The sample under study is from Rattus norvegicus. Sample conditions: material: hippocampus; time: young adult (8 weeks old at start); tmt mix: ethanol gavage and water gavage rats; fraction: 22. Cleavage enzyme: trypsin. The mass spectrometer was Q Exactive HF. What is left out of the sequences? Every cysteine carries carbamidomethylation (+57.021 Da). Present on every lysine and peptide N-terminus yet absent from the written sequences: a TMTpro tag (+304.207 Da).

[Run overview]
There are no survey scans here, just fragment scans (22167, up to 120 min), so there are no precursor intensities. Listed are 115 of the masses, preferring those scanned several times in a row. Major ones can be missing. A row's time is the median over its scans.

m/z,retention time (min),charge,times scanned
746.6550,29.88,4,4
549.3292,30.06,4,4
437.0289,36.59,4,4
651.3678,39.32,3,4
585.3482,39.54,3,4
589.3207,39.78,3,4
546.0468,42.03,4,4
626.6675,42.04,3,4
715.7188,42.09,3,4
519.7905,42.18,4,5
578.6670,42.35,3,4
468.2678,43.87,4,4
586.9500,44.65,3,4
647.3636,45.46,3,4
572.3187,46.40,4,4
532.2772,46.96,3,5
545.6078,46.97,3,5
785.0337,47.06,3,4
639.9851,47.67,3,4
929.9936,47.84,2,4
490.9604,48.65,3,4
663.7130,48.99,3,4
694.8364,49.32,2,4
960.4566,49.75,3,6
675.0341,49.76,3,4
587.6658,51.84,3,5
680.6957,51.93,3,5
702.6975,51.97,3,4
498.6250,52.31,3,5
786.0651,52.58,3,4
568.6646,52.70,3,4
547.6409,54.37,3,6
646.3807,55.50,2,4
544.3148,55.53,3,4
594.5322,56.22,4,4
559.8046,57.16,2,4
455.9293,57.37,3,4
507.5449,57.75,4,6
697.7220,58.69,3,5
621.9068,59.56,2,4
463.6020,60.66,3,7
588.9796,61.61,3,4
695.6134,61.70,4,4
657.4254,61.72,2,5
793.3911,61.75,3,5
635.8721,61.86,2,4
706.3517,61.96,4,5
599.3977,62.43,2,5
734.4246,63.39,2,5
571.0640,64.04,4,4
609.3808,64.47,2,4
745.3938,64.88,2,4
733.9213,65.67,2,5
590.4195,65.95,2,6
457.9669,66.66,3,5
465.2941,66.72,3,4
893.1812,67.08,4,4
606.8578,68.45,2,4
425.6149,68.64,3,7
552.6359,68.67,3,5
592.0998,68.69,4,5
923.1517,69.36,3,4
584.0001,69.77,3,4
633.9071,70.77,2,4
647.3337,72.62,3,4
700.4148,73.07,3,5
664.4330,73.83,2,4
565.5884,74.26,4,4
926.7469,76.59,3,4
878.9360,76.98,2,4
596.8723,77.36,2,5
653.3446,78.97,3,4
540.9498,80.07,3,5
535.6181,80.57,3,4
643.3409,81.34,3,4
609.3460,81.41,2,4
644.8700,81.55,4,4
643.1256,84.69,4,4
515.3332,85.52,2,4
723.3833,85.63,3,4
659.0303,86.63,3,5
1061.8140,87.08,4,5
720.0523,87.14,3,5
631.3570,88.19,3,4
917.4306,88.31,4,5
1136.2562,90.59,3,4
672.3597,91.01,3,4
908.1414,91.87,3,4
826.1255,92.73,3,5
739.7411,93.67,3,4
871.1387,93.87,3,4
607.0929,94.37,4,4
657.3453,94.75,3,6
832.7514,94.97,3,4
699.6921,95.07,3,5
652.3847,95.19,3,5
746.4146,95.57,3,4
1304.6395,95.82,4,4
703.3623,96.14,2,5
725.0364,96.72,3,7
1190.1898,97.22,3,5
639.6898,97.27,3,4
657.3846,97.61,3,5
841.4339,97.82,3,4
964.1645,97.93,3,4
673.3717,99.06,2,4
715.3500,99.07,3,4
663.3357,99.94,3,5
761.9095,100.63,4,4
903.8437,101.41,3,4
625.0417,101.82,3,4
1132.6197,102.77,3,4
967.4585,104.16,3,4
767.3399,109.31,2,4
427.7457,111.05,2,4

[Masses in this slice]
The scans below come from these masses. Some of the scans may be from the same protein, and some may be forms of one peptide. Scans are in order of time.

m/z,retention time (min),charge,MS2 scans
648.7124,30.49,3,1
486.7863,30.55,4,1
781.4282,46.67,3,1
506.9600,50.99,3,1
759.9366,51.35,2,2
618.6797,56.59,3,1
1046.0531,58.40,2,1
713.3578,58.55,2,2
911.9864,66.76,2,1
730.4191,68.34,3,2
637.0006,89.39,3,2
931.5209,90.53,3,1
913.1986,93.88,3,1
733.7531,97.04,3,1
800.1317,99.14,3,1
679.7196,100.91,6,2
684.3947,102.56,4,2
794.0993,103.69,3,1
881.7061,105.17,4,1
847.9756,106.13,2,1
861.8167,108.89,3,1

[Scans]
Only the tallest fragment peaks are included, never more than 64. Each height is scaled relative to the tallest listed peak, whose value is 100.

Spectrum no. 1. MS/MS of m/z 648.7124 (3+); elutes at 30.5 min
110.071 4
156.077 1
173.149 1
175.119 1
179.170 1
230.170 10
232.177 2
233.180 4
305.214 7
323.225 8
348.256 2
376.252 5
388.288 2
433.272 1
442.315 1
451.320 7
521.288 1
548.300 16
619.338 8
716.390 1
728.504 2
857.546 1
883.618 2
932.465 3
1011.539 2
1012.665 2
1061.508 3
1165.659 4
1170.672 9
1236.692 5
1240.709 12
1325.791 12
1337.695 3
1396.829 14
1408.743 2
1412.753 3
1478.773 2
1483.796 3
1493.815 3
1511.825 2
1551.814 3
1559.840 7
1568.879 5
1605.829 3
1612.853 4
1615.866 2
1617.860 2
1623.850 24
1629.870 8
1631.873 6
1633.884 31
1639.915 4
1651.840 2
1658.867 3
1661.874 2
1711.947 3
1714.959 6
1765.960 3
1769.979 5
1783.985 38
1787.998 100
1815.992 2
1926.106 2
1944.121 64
What each peak is: 451.320 (y1); 883.618 (y2); 442.315 (y2 2+); 1012.665 (y3); 1325.791 (y6); 1396.829 (y7); 1568.879 (y9); 376.252 (b1); 433.272 (b2); 548.300 (b3); 619.338 (b4); 716.390 (b5); 932.465 (b7); 1061.508 (b8); 1493.815 (b9); 348.256 (a1); 1944.121 (precursor); 305.214 (whole tag)
Likeliest peptide: AGDAPSEEKK (99%)

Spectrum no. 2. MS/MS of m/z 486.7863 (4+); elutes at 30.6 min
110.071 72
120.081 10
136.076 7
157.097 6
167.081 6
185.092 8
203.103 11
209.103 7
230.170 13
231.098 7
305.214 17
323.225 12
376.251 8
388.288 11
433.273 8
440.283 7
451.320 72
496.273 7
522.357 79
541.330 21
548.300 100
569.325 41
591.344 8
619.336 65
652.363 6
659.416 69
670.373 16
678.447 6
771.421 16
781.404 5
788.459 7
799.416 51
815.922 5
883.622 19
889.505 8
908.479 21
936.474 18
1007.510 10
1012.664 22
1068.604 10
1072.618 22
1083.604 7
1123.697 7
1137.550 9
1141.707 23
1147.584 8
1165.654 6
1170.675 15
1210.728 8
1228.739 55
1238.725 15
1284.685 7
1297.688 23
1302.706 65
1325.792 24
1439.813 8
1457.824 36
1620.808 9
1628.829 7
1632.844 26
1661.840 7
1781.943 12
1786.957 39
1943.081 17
Same neutral mass as scan 1, at another charge and at about the same time. Recurring here: scan 1's b1, b2, b3, b4, y1, y2, y3 and y6.
What each peak is: 451.320 (y1); 883.622 (y2); 1012.664 (y3); 1141.707 (y4); 1228.739 (y5); 1325.792 (y6); 376.251 (b1); 433.273 (b2); 548.300 (b3); 619.336 (b4); 1123.697 (y4-H2O); 1210.728 (y5-H2O); 591.344 (a4); 305.214 (whole tag)
Likeliest peptide: AGDAPSEEKK (99%)

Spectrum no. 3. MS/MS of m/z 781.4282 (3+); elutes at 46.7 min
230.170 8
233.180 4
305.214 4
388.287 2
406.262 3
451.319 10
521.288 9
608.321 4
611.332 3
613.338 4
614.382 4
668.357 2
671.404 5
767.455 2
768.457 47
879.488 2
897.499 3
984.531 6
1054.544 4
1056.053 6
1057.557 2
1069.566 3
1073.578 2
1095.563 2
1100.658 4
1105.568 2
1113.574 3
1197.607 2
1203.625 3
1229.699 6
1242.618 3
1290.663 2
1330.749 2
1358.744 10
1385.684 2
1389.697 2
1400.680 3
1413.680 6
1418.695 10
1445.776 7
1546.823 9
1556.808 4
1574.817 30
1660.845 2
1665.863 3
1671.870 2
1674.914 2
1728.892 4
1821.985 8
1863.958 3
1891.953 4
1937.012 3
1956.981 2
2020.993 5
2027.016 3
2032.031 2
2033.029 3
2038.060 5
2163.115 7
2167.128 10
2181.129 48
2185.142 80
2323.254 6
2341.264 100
What each peak is: 451.319 (y1); 614.382 (y2); 671.404 (y3); 768.457 (y4); 897.499 (y5); 984.531 (y6); 1113.574 (y7); 1242.618 (y8); 1674.914 (y9); 1821.985 (y10); 1937.012 (y11); 406.262 (b1); 521.288 (b2); 668.357 (b3); 1100.658 (b4); 1229.699 (b5); 1358.744 (b6); 1445.776 (b7); 1574.817 (b8); 1671.870 (b9); 1728.892 (b10); 1891.953 (b11); 879.488 (y5-H2O); 1095.563 (y7-H2O); 1556.808 (b8-H2O); 1330.749 (a6); 1546.823 (a8); 1863.958 (a11); 305.214 (whole tag)
Likeliest peptide: TDFKEESEPGYK (99%)

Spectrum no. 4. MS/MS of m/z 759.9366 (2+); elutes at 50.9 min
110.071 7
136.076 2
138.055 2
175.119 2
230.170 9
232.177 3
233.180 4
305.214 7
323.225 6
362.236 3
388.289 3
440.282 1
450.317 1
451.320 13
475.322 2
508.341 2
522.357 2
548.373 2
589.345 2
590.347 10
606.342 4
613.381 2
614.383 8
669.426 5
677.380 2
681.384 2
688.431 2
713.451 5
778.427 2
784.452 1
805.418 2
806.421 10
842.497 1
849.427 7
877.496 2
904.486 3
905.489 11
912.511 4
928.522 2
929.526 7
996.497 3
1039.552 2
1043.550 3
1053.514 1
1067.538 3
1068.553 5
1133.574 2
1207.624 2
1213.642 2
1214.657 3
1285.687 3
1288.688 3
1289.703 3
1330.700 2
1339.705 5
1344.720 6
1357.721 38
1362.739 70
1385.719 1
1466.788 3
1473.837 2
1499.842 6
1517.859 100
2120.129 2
What each peak is: 451.320 (y1); 614.383 (y2); 713.451 (y3); 842.497 (y4); 929.526 (y5); 362.236 (b1); 475.322 (b2); 590.347 (b3); 677.380 (b4); 806.421 (b5); 905.489 (b6); 1068.553 (b7); 778.427 (a5); 877.496 (a6); 136.076 (imm(Y)); 305.214 (whole tag)
Likeliest peptide: GIDSEVYK (99%)

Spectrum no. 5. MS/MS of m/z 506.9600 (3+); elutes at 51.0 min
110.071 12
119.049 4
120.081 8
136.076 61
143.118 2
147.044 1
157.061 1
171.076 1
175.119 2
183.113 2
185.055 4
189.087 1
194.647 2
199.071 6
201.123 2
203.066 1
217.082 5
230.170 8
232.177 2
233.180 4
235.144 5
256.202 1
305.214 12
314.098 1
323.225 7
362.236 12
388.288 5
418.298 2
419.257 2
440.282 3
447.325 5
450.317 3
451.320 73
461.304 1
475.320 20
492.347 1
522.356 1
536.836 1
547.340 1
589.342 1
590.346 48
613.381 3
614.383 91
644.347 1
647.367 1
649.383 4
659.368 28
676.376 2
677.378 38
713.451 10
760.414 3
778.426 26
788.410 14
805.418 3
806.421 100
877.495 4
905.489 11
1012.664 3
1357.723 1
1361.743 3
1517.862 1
Same neutral mass as scan 4, in a different charge state and at about the same time. The peaks in common include that scan's b2, b3, b4, b5, b6, y1, y2 and y3.
What each peak is: 451.320 (y1); 614.383 (y2); 713.451 (y3); 362.236 (b1); 475.320 (b2); 590.346 (b3); 677.378 (b4); 806.421 (b5); 905.489 (b6); 659.368 (b4-H2O); 788.410 (b5-H2O); 447.325 (a2); 649.383 (a4); 778.426 (a5); 877.495 (a6); 185.055 (internal-DS-H2O); 189.087 (internal-SE-CO); 199.071 (internal-SE-H2O); 203.066 (internal-DS); 217.082 (internal-SE); 136.076 (imm(Y)); 305.214 (whole tag)
Likeliest peptide: GIDSEVYK (99%)

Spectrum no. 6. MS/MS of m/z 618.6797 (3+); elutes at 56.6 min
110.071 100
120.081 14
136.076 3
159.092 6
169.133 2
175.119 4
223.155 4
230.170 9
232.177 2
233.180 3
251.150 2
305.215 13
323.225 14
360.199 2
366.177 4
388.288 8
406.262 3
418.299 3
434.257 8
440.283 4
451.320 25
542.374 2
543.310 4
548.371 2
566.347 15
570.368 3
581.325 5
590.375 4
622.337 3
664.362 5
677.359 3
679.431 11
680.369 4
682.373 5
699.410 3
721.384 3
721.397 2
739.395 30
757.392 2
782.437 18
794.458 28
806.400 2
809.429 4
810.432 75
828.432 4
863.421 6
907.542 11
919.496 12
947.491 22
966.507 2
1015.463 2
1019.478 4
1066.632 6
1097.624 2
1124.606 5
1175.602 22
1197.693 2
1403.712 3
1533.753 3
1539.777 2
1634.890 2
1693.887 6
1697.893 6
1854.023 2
What each peak is: 451.320 (y1); 566.347 (y2); 679.431 (y3); 794.458 (y4); 907.542 (y5); 434.257 (b1); 581.325 (b2); 682.373 (b3); 739.395 (b4); 810.432 (b5); 947.491 (b6); 1175.602 (b8); 1403.712 (b10); 1097.624 (y7-H2O); 664.362 (b3-H2O); 721.384 (b4-H2O); 406.262 (a1); 782.437 (a5); 919.496 (a6); 1854.023 (precursor); 223.155 (internal-HI-CO); 251.150 (internal-HI); 366.177 (internal-HID); 110.071 (imm(H)); 120.081 (imm(F)); 305.215 (whole tag)
Likeliest peptide: EFTGAHIDIDK (99%)

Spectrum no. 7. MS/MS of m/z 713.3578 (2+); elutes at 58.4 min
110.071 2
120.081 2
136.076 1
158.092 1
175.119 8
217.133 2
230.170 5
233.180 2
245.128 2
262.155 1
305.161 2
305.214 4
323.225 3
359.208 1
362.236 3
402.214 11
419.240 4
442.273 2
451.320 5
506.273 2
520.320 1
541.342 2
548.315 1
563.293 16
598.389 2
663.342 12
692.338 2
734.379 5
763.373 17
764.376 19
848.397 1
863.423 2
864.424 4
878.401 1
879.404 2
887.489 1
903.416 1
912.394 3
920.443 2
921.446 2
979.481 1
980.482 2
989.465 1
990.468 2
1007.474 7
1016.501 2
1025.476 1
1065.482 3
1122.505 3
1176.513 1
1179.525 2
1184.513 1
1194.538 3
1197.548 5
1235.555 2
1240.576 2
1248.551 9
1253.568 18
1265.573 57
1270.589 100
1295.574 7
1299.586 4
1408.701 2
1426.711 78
What each peak is: 175.119 (y1); 419.240 (y3); 506.273 (y4); 563.293 (y5); 692.338 (y6); 763.373 (y7); 878.401 (y8); 362.236 (b1); 548.315 (b2); 663.342 (b3); 734.379 (b4); 863.423 (b5); 920.443 (b6); 1007.474 (b7); 158.092 (y1-NH3); 305.161 (y2-NH3); 402.214 (y3-NH3); 989.465 (b7-H2O); 520.320 (a2); 979.481 (a7); 120.081 (imm(F)); 305.214 (whole tag)
Likeliest peptide: GWDAEGSPFR (99%)

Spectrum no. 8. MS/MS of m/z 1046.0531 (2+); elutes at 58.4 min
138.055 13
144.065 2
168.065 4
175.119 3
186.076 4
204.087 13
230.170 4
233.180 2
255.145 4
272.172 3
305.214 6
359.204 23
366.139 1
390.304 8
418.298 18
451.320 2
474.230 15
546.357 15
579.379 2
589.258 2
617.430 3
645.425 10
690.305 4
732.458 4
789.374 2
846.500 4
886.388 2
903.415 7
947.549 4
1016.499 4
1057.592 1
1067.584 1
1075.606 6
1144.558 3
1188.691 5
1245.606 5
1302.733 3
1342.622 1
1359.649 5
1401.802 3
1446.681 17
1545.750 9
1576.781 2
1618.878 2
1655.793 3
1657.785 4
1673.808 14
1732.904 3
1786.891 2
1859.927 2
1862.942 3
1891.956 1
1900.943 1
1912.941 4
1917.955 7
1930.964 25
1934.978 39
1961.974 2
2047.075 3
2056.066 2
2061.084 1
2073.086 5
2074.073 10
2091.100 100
What each peak is: 175.119 (y1); 272.172 (y2); 359.204 (y3); 474.230 (y4); 589.258 (y5); 690.305 (y6); 789.374 (y7); 903.415 (y8); 1016.499 (y9); 1144.558 (y10); 1245.606 (y11); 1359.649 (y12); 1446.681 (y13); 1545.750 (y14); 1673.808 (y15); 418.298 (b1); 546.357 (b2); 645.425 (b3); 732.458 (b4); 846.500 (b5); 947.549 (b6); 1075.606 (b7); 1188.691 (b8); 1302.733 (b9); 1401.802 (b10); 1732.904 (b13); 255.145 (y2-NH3); 886.388 (y8-NH3); 1342.622 (y12-NH3); 1655.793 (y15-H2O); 1057.592 (b7-H2O); 390.304 (a1); 617.430 (a3); 2091.100 (precursor); 305.214 (whole tag)
Likeliest peptide: IQVSNTQINVTDDSPR (99%)

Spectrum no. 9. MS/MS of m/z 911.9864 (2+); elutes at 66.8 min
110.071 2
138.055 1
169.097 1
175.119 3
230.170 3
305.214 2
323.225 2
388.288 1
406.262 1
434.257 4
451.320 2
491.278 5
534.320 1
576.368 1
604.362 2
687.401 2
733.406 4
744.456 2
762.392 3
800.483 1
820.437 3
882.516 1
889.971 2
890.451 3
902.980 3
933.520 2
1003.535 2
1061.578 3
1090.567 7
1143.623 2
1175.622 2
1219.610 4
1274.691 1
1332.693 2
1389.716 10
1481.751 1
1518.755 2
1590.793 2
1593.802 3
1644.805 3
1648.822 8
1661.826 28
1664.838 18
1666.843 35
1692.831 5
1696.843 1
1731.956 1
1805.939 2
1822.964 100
What each peak is: 175.119 (y1); 762.392 (y7); 890.451 (y8); 1003.535 (y9); 1090.567 (y10); 1219.610 (y11); 1332.693 (y12); 1389.716 (y13); 434.257 (b1); 491.278 (b2); 604.362 (b3); 733.406 (b4); 820.437 (b5); 933.520 (b6); 1061.578 (b7); 1175.622 (b9); 1274.691 (b10); 406.262 (a1); 576.368 (a3); 902.980 (precursor-H2O 2+); 1822.964 (precursor); 305.214 (whole tag)
Likeliest peptide: EGLESLQGGVCLTR (99%)

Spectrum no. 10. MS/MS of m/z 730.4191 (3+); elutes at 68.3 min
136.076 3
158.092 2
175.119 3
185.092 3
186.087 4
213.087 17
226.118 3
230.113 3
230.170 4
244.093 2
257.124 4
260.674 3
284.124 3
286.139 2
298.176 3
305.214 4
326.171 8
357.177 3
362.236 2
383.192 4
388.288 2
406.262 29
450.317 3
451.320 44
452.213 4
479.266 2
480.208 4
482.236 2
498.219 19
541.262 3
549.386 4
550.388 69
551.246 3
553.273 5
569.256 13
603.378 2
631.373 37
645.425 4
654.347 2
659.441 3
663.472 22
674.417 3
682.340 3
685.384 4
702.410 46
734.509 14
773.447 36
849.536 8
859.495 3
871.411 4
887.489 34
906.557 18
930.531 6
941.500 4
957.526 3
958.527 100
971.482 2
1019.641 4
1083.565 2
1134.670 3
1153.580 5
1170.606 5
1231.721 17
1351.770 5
What each peak is: 451.320 (y1); 550.388 (y2); 663.472 (y3); 734.509 (y4); 849.536 (y5); 906.557 (y6); 1019.641 (y7); 1134.670 (y8); 1231.721 (y9); 406.262 (b1); 631.373 (b3); 702.410 (b4); 773.447 (b5); 887.489 (b6); 958.527 (b7); 1170.606 (b9); 685.384 (b4-NH3); 941.500 (b7-NH3); 1153.580 (b9-NH3); 603.378 (a3); 674.417 (a4); 859.495 (a6); 930.531 (a7); 158.092 (internal-AN-CO); 185.092 (internal-PD-CO); 186.087 (internal-AN); 213.087 (internal-PD); 226.118 (internal-PQ); 244.093 (internal-GDA); 257.124 (internal-AAN); 284.124 (internal-APD); 286.139 (internal-DLG); 326.171 (internal-PDL); 357.177 (internal-LGDA); 383.192 (internal-PDLG); 482.236 (internal-PQAAN); 498.219 (internal-PDLGD); 553.273 (internal-PQAANA); 569.256 (internal-PDLGDA); 305.214 (whole tag)
Likeliest peptide: TPQAANAPDLGDAIVK (99%)

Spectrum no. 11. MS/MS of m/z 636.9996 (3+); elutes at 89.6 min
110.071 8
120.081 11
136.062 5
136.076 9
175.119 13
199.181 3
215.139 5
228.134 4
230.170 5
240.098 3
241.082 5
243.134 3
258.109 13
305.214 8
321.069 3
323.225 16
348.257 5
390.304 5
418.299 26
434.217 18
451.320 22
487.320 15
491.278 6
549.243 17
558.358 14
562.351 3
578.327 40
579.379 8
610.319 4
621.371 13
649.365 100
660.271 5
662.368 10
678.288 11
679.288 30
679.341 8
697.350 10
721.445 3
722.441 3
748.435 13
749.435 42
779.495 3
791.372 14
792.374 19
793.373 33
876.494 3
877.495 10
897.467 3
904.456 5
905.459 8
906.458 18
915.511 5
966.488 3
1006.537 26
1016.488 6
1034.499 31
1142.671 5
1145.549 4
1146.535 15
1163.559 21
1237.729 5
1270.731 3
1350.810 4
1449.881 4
What each peak is: 175.119 (y1); 434.217 (y3); 549.243 (y4); 678.288 (y5); 791.372 (y6); 904.456 (y7); 418.299 (b1); 578.327 (b2); 649.365 (b3); 748.435 (b4); 876.494 (b5); 660.271 (y5-H2O); 390.304 (a1); 621.371 (a3); 305.214 (whole tag)
Likeliest peptide: ICAVQEIIEDCVR (99%)

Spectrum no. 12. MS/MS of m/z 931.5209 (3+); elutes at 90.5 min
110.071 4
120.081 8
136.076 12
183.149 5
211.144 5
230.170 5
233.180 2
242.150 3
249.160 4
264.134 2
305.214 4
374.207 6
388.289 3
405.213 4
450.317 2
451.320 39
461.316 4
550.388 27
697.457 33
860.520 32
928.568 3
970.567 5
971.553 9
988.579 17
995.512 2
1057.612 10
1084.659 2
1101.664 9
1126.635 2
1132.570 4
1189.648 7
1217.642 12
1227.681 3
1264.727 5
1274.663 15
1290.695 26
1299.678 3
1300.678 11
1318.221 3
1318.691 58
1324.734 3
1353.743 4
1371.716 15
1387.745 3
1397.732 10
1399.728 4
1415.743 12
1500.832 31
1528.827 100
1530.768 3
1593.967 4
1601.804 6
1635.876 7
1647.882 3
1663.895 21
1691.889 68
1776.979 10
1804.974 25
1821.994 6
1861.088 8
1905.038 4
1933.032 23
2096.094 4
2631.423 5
What each peak is: 451.320 (y1); 550.388 (y2); 697.457 (y3); 860.520 (y4); 988.579 (y5); 1101.664 (y6); 1264.727 (y7); 461.316 (b1); 928.568 (b5); 1057.612 (b6); 1217.642 (b7); 1318.691 (b8); 1415.743 (b9); 1528.827 (b10); 1691.889 (b11); 1804.974 (b12); 1933.032 (b13); 2096.094 (b14); 971.553 (y5-NH3); 1300.678 (b8-H2O); 1397.732 (b9-H2O); 1189.648 (a7); 1290.695 (a8); 1387.745 (a9); 1500.832 (a10); 1663.895 (a11); 1776.979 (a12); 1905.038 (a13); 183.149 (internal-PI-CO); 211.144 (internal-PI); 242.150 (internal-IQ); 374.207 (internal-PIY); 405.213 (internal-YIQ); 120.081 (imm(F)); 136.076 (imm(Y)); 305.214 (whole tag)
Likeliest peptide: RPWLAECTPIYIQYFVK (99%)

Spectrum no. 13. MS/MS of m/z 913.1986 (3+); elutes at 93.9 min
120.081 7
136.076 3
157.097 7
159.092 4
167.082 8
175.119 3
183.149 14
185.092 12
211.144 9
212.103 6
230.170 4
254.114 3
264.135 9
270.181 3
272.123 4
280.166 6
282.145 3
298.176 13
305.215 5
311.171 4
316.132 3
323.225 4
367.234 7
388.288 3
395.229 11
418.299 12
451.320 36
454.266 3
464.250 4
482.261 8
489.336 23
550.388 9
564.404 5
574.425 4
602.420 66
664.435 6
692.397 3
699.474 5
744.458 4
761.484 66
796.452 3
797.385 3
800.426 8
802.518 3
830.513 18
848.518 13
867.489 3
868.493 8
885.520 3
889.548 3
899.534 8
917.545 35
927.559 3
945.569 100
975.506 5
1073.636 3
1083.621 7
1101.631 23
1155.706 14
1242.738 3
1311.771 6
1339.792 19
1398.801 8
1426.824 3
What each peak is: 451.320 (y1); 550.388 (y2); 664.435 (y3); 761.484 (y4); 848.518 (y5); 945.569 (y6); 1155.706 (y8); 1242.738 (y9); 1339.792 (y10); 1426.824 (y11); 418.299 (b1); 489.336 (b2); 602.420 (b3); 699.474 (b4); 830.513 (b5); 917.545 (b6); 1101.631 (b8); 1311.771 (b10); 1398.801 (b11); 744.458 (y4-NH3); 927.559 (y6-H2O); 899.534 (b6-H2O); 1083.621 (b8-H2O); 574.425 (a3); 802.518 (a5); 889.548 (a6); 1073.636 (a8); 157.097 (internal-SP-CO); 167.082 (internal-SP-H2O); 183.149 (internal-LP-CO); 185.092 (internal-SP); 211.144 (internal-LP); 212.103 (internal-PN); 254.114 (internal-SPS-H2O); 264.135 (internal-PSP-H2O); 272.123 (internal-SPS); 280.166 (internal-SPL-H2O); 282.145 (internal-PSP); 298.176 (internal-SPL); 311.171 (internal-PNV); 316.132 (internal-PMS); 395.229 (internal-PSPL); 482.261 (internal-PSPLS); 305.215 (whole tag)
Likeliest peptide: LALPMSPSPLSPSPIPSPNVK (99%)

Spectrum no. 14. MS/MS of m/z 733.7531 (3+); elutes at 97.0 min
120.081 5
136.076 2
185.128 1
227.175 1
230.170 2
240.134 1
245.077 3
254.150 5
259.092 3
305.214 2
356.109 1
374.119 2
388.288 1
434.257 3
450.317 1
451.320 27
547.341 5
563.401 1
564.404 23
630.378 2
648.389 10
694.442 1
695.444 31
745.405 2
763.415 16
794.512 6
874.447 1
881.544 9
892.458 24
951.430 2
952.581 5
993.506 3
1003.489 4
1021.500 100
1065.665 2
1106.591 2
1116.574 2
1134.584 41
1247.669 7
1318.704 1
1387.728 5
What each peak is: 451.320 (y1); 564.404 (y2); 695.444 (y3); 794.512 (y4); 881.544 (y5); 952.581 (y6); 1065.665 (y7); 434.257 (b1); 547.341 (b2); 648.389 (b3); 763.415 (b4); 892.458 (b5); 1021.500 (b6); 1134.584 (b7); 1247.669 (b8); 1318.704 (b9); 630.378 (b3-H2O); 745.405 (b4-H2O); 874.447 (b5-H2O); 1003.489 (b6-H2O); 1116.574 (b7-H2O); 1387.728 (b10-H2O); 993.506 (a6); 1106.591 (a7); 185.128 (internal-LA); 227.175 (internal-IL); 245.077 (internal-DE); 259.092 (internal-EE); 356.109 (internal-DEE-H2O); 374.119 (internal-DEE); 305.214 (whole tag)
Likeliest peptide: ELTDEEILASVMIK (99%)

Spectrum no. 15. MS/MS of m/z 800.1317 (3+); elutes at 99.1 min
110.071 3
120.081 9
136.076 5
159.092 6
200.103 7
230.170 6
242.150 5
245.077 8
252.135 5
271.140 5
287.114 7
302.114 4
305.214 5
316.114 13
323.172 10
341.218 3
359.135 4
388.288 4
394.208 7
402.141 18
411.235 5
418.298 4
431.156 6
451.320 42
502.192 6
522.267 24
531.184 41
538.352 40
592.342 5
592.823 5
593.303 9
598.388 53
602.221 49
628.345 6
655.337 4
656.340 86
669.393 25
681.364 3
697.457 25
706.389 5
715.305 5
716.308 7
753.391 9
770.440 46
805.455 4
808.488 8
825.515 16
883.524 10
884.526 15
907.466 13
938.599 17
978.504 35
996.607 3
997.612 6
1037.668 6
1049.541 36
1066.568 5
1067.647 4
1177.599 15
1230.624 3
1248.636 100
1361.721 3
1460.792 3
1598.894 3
What each peak is: 451.320 (y1); 598.388 (y2); 697.457 (y3); 825.515 (y4); 938.599 (y5); 1037.668 (y6); 656.340 (b3); 753.391 (b4); 907.466 (b6); 978.504 (b7); 1049.541 (b8); 1177.599 (b9); 1248.636 (b10); 1361.721 (b11); 1460.792 (b12); 808.488 (y4-NH3); 592.342 (b3-CH4SO); 1230.624 (b10-H2O); 628.345 (a3); 200.103 (internal-AQ); 242.150 (internal-LQ); 252.135 (internal-PPG); 271.140 (internal-AAQ); 323.172 (internal-PPGA); 341.218 (internal-VLQ); 394.208 (internal-PPGAA); 522.267 (internal-PPGAAQ); 120.081 (imm(F)); 305.214 (whole tag)
Likeliest peptide: M[+15.9949]GFPPGAAQALVLQVFK (99%)

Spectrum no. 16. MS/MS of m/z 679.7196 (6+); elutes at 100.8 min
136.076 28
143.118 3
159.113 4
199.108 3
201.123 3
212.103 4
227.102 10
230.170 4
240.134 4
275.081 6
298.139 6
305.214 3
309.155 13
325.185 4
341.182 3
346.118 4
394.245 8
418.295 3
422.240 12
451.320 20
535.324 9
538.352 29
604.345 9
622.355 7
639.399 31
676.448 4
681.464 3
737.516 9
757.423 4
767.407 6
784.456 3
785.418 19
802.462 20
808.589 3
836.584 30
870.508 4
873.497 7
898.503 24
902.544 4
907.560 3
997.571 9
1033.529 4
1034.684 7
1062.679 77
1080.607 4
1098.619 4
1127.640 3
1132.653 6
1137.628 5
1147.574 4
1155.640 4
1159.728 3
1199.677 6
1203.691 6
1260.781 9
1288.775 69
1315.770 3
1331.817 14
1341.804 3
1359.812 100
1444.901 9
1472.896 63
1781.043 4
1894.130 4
What each peak is: 451.320 (y1); 538.352 (y2); 639.399 (y3); 802.462 (y4); 873.497 (y5); 1033.529 (y6); 1147.574 (y7); 737.516 (b1); 836.584 (b2); 1062.679 (b4); 1159.728 (b5); 1288.775 (b6); 1359.812 (b7); 1472.896 (b8); 1781.043 (b11); 1894.130 (b12); 784.456 (y4-H2O); 1341.804 (b7-H2O); 808.589 (a2); 1034.684 (a4); 1260.781 (a6); 1331.817 (a7); 1444.901 (a8); 199.108 (internal-PE-CO); 201.123 (internal-LS); 212.103 (internal-PN); 227.102 (internal-PE); 275.081 (internal-NC); 298.139 (internal-PEA); 309.155 (internal-PPN); 325.185 (internal-PNI); 346.118 (internal-NCA); 422.240 (internal-IPPN); 535.324 (internal-PPNIL); 622.355 (internal-PPNILS); 136.076 (imm(Y)); 305.214 (whole tag)
Likeliest peptide: KVPEPEAIPPNILSYLVTGISVNCAYTSK (99%)

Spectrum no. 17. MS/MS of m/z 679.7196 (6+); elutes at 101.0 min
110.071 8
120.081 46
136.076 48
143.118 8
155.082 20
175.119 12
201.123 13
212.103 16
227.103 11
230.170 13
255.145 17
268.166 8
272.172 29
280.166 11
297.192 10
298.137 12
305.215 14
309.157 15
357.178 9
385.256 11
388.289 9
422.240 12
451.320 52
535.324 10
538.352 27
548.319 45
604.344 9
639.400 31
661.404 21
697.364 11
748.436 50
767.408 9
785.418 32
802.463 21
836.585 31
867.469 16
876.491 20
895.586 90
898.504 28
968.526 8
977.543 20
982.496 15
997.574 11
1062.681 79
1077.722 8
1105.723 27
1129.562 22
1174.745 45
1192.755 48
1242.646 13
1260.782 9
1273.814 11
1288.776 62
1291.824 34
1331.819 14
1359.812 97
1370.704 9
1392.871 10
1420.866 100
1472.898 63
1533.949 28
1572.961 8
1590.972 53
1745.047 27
Same precursor as scan 16 and at about the same time. Recurring here: that scan's b4, b6, b7, b8, y1, y2, y3 and y4.
What each peak is: 451.320 (y1); 538.352 (y2); 639.400 (y3); 802.463 (y4); 836.585 (b2); 1062.681 (b4); 1288.776 (b6); 1359.812 (b7); 1472.898 (b8); 1129.562 (y7-H2O); 1260.782 (a6); 1331.819 (a7); 309.157 (internal-PPN); 422.240 (internal-IPPN); 535.324 (internal-PPNIL); 136.076 (imm(Y)); 305.215 (whole tag)
Likeliest peptide: KVPEPEAIPPNILSYLVTGISVNCAYTSK (90%)

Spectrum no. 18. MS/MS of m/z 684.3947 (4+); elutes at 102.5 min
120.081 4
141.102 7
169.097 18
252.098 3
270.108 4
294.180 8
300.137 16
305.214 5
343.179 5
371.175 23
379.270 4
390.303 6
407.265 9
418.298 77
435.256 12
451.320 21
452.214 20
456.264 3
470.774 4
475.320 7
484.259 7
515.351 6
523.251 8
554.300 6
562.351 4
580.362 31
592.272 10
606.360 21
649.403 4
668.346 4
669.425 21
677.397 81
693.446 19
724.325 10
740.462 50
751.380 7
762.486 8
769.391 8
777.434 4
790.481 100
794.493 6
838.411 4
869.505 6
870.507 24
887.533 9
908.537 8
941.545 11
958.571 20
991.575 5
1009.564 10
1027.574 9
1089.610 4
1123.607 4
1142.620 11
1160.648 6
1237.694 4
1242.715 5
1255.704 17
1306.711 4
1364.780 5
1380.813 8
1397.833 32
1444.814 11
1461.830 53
What each peak is: 451.320 (y1); 580.362 (y2); 693.446 (y3); 794.493 (y4); 908.537 (y5); 1364.780 (y9); 1461.830 (y10); 418.298 (b1); 475.320 (b2); 606.360 (b3); 677.397 (b4); 790.481 (b5); 887.533 (b6); 958.571 (b7); 1089.610 (b8); 1160.648 (b9); 562.351 (y2-H2O); 991.575 (y6-CH4SO); 1397.833 (y10-CH4SO); 1444.814 (y10-NH3); 390.303 (a1); 649.403 (a4); 762.486 (a5); 141.102 (internal-PA-CO); 169.097 (internal-PA); 294.180 (internal-PPV); 300.137 (internal-PAM); 371.175 (internal-PAMA); 407.265 (internal-IPPV); 484.259 (internal-PAMAI); 554.300 (internal-PPVIM[+15.9949]); 668.346 (internal-PPVIM[+15.9949]N); 305.214 (whole tag)
Likeliest peptide: IGMAIPAMAIPPVIM[+15.9949]NTLEK (99%)

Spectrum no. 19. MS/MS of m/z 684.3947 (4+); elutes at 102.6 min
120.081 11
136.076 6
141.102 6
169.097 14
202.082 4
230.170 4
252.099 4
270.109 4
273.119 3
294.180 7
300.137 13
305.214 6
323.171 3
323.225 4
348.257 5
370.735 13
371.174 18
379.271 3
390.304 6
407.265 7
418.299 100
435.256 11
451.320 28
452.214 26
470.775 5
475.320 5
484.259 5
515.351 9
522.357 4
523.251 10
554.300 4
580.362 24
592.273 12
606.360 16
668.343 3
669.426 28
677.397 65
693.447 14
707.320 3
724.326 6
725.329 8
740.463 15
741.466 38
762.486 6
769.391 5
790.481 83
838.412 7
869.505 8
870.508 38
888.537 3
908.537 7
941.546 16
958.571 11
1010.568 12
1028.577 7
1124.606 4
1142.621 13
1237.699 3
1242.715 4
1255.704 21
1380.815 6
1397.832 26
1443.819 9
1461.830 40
Same precursor as scan 18 and at about the same time. Recurring here: scan 18's b4, b5, b7, y1, y2, y3, y5 and y10.
What each peak is: 451.320 (y1); 580.362 (y2); 693.447 (y3); 908.537 (y5); 1461.830 (y10); 418.299 (b1); 475.320 (b2); 606.360 (b3); 677.397 (b4); 790.481 (b5); 958.571 (b7); 1397.832 (y10-CH4SO); 1443.819 (y10-H2O); 390.304 (a1); 762.486 (a5); 141.102 (internal-PA-CO); 169.097 (internal-PA); 294.180 (internal-PPV); 300.137 (internal-PAM); 371.174 (internal-PAMA); 407.265 (internal-IPPV); 484.259 (internal-PAMAI); 554.300 (internal-PPVIM[+15.9949]); 668.343 (internal-PPVIM[+15.9949]N); 305.214 (whole tag)
Likeliest peptide: IGMAIPAMAIPPVIM[+15.9949]NTLEK (90%) / IGMAIPAM[+15.9949]AIPPVIMNTLEK (5%)

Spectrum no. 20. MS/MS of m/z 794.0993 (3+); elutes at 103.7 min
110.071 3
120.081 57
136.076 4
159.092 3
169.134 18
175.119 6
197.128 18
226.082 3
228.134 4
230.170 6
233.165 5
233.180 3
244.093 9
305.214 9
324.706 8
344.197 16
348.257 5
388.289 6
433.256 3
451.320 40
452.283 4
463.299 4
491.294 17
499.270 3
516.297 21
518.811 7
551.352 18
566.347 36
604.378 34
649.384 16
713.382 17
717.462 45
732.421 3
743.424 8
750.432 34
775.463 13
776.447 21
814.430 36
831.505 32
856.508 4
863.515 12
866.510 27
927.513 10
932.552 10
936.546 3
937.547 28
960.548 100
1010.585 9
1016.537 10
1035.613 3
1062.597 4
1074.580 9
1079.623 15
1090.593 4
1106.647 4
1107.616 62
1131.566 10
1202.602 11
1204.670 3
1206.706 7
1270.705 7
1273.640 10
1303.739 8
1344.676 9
What each peak is: 175.119 (y1); 516.297 (y4); 743.424 (y6); 856.508 (y7); 1016.537 (y8); 1131.566 (y9); 1202.602 (y10); 1273.640 (y11); 1344.676 (y12); 452.283 (b1); 551.352 (b2); 866.510 (b5); 937.547 (b6); 499.270 (y4-NH3); 344.197 (internal-VPF); 120.081 (imm(F)); 305.214 (whole tag)
Likeliest peptide: FVPFAAVAAAN[+0.9840]CINIPLMR (99%)

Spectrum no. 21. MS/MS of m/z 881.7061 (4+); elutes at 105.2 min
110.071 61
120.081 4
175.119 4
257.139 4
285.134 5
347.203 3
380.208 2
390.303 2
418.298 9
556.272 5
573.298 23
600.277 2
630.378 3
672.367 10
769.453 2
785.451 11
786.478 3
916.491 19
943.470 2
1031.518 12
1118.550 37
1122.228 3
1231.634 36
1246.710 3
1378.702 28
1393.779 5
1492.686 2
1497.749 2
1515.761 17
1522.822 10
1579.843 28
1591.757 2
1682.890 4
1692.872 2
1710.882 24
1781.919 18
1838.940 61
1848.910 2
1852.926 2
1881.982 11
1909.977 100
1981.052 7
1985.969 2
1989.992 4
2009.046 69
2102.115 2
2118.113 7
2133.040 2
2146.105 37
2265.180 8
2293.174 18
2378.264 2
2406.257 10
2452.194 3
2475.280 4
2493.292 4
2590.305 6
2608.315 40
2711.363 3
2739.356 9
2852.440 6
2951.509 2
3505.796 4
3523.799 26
What each peak is: 175.119 (y1); 347.203 (y3); 573.298 (y5); 672.367 (y6); 785.451 (y7); 916.491 (y8); 1031.518 (y9); 1118.550 (y10); 1231.634 (y11); 1378.702 (y12); 1515.761 (y13); 418.298 (b1); 630.378 (b3); 786.478 (b4); 1246.710 (b8); 1393.779 (b9); 1522.822 (b10); 1579.843 (b11); 1710.882 (b12); 1781.919 (b13); 1838.940 (b14); 1909.977 (b15); 2009.046 (b16); 2146.105 (b17); 2293.174 (b18); 2406.257 (b19); 2493.292 (b20); 2608.315 (b21); 2739.356 (b22); 2852.440 (b23); 2951.509 (b24); 556.272 (y5-NH3); 1497.749 (y13-H2O); 769.453 (b4-NH3); 1692.872 (b12-H2O); 2475.280 (b20-H2O); 2590.305 (b21-H2O); 390.303 (a1); 1682.890 (a12); 1881.982 (a15); 1981.052 (a16); 2118.113 (a17); 2265.180 (a18); 2378.264 (a19); 2711.363 (a22); 3523.799 (precursor); 257.139 (internal-HF-CO); 285.134 (internal-HF); 110.071 (imm(H)); 120.081 (imm(F))
Likeliest peptide: IPDRPYSLFEGMAGAVHFLSDMLVPETAR (99%)

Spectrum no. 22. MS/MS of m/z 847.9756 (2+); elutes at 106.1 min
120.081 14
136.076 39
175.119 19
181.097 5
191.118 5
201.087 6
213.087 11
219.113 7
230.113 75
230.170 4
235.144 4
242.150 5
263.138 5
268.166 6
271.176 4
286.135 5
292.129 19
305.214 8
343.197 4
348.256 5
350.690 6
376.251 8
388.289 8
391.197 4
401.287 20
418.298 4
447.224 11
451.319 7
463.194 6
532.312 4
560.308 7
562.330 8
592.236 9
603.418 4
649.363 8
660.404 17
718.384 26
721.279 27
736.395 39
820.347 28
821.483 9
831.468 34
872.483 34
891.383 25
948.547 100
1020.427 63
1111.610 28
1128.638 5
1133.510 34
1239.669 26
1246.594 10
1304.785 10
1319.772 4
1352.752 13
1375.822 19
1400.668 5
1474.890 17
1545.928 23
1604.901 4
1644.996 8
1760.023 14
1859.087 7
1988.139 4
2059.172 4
What each peak is: 230.113 (y2); 343.197 (y3); 376.251 (b1); 562.330 (b2); 649.363 (b3); 736.395 (b4); 948.547 (b6); 1111.610 (b7); 1239.669 (b8); 1352.752 (b9); 213.087 (y2-NH3); 718.384 (b4-H2O); 831.468 (b5-H2O); 348.256 (a1); 235.144 (internal-VY-CO); 242.150 (internal-QL); 263.138 (internal-VY); 292.129 (internal-YQ); 391.197 (internal-VYQ); 136.076 (imm(Y)); 305.214 (whole tag)
Likeliest peptide: AWSSIVYQLIPN (99%)

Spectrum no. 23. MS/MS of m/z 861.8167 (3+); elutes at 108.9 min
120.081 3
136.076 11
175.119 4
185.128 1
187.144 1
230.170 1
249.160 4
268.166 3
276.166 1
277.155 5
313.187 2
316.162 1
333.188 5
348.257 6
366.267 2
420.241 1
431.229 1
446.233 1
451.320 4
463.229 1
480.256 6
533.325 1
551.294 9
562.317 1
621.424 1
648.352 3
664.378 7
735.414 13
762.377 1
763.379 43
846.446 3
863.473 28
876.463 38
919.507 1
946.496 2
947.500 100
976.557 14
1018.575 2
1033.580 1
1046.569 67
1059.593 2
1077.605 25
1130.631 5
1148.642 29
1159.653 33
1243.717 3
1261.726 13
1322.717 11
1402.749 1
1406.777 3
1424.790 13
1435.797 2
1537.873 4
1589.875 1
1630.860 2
What each peak is: 175.119 (y1); 276.166 (y2); 333.188 (y3); 480.256 (y4); 551.294 (y5); 664.378 (y6); 735.414 (y7); 863.473 (y8); 976.557 (y9); 1077.605 (y10); 1148.642 (y11); 1261.726 (y12); 1424.790 (y13); 1537.873 (y14); 420.241 (b1); 533.325 (b2); 648.352 (b3); 763.379 (b4); 876.463 (b5); 947.500 (b6); 1046.569 (b7); 1159.653 (b8); 1322.717 (b9); 1435.797 (b10); 316.162 (y3-NH3); 463.229 (y4-NH3); 846.446 (y8-NH3); 1059.593 (y10-H2O); 1130.631 (y11-H2O); 1243.717 (y12-H2O); 1406.777 (y13-H2O); 1589.875 (b12-H2O); 919.507 (a6); 1018.575 (a7); 185.128 (internal-LA); 249.160 (internal-LY-CO); 277.155 (internal-LY); 313.187 (internal-IQA); 120.081 (imm(F)); 136.076 (imm(Y))
Likeliest peptide: DLDDLAVLYLATIQAIAFGTR (99%)

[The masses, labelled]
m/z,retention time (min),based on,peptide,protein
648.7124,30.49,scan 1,AGDAPSEEKK,Gap43
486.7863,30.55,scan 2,AGDAPSEEKK,Gap43
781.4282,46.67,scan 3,TDFKEESEPGYK,Qars1
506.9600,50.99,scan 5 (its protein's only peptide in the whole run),GIDSEVYK,Hcn2 (rests on one peptide)
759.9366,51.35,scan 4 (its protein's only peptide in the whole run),GIDSEVYK,Hcn2 (rests on one peptide)
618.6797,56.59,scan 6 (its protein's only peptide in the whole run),EFTGAHIDIDK,Ankrd17 (rests on one peptide)
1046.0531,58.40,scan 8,IQVSNTQINVTDDSPR,Bltp3b
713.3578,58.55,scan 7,GWDAEGSPFR,Nudcd3
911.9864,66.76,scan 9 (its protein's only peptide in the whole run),EGLESLQGGVCLTR,Efnb3 (rests on one peptide)
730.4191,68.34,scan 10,TPQAANAPDLGDAIVK,Bltp3b
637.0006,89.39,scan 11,ICAVQEIIEDCVR,Bag5
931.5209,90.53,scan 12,RPWLAECTPIYIQYFVK,Atp2b1
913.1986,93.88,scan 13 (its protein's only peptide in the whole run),LALPMSPSPLSPSPIPSPNVK,Tnfrsf21 (rests on one peptide)
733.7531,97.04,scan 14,ELTDEEILASVMIK,Wdr44
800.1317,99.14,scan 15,M[+15.9949]GFPPGAAQALVLQVFK,Nudcd3
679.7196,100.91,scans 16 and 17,KVPEPEAIPPNILSYLVTGISVNCAYTSK,Atp2b1
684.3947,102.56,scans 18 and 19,IGMAIPAMAIPPVIM[+15.9949]NTLEK,Sfxn3
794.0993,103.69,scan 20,FVPFAAVAAAN[+0.9840]CINIPLMR,Sfxn3 (or a close relative)
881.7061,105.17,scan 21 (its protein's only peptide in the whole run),IPDRPYSLFEGMAGAVHFLSDMLVPETAR,Lancl2 (rests on one peptide)
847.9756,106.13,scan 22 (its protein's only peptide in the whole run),AWSSIVYQLIPN,Rraga (or a close relative) (rests on one peptide)
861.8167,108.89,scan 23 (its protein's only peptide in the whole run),DLDDLAVLYLATIQAIAFGTR,Fggy (rests on one peptide)

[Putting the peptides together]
- Scans 7 and 15: 2 peptides of NudC domain containing 3 (Nudcd3, A0A8I6A4I4). These scans cover residues 51-67 and 336-345 of its 363 residues.
- Scans 8 and 10: 2 peptides of Similar to CG31653-PA, isoform CRA_a (Bltp3b, A6IFS5). These scans cover residues 293-308 and 1312-1327 of its 1467 residues.
- Scans 12, 16 and 17: 2 peptides of Plasma membrane calcium-transporting ATPase 1 (Atp2b1, P11505). These scans cover residues 402-418 and 499-527 of its 1220 residues.
- Scans 18, 19 and 20: 2 peptides of Sideroflexin-3 (Sfxn3, Q9JHY2). These scans cover residues 178-196 and 233-252 of its 321 residues. 1 of the peptides could also come from a close relative.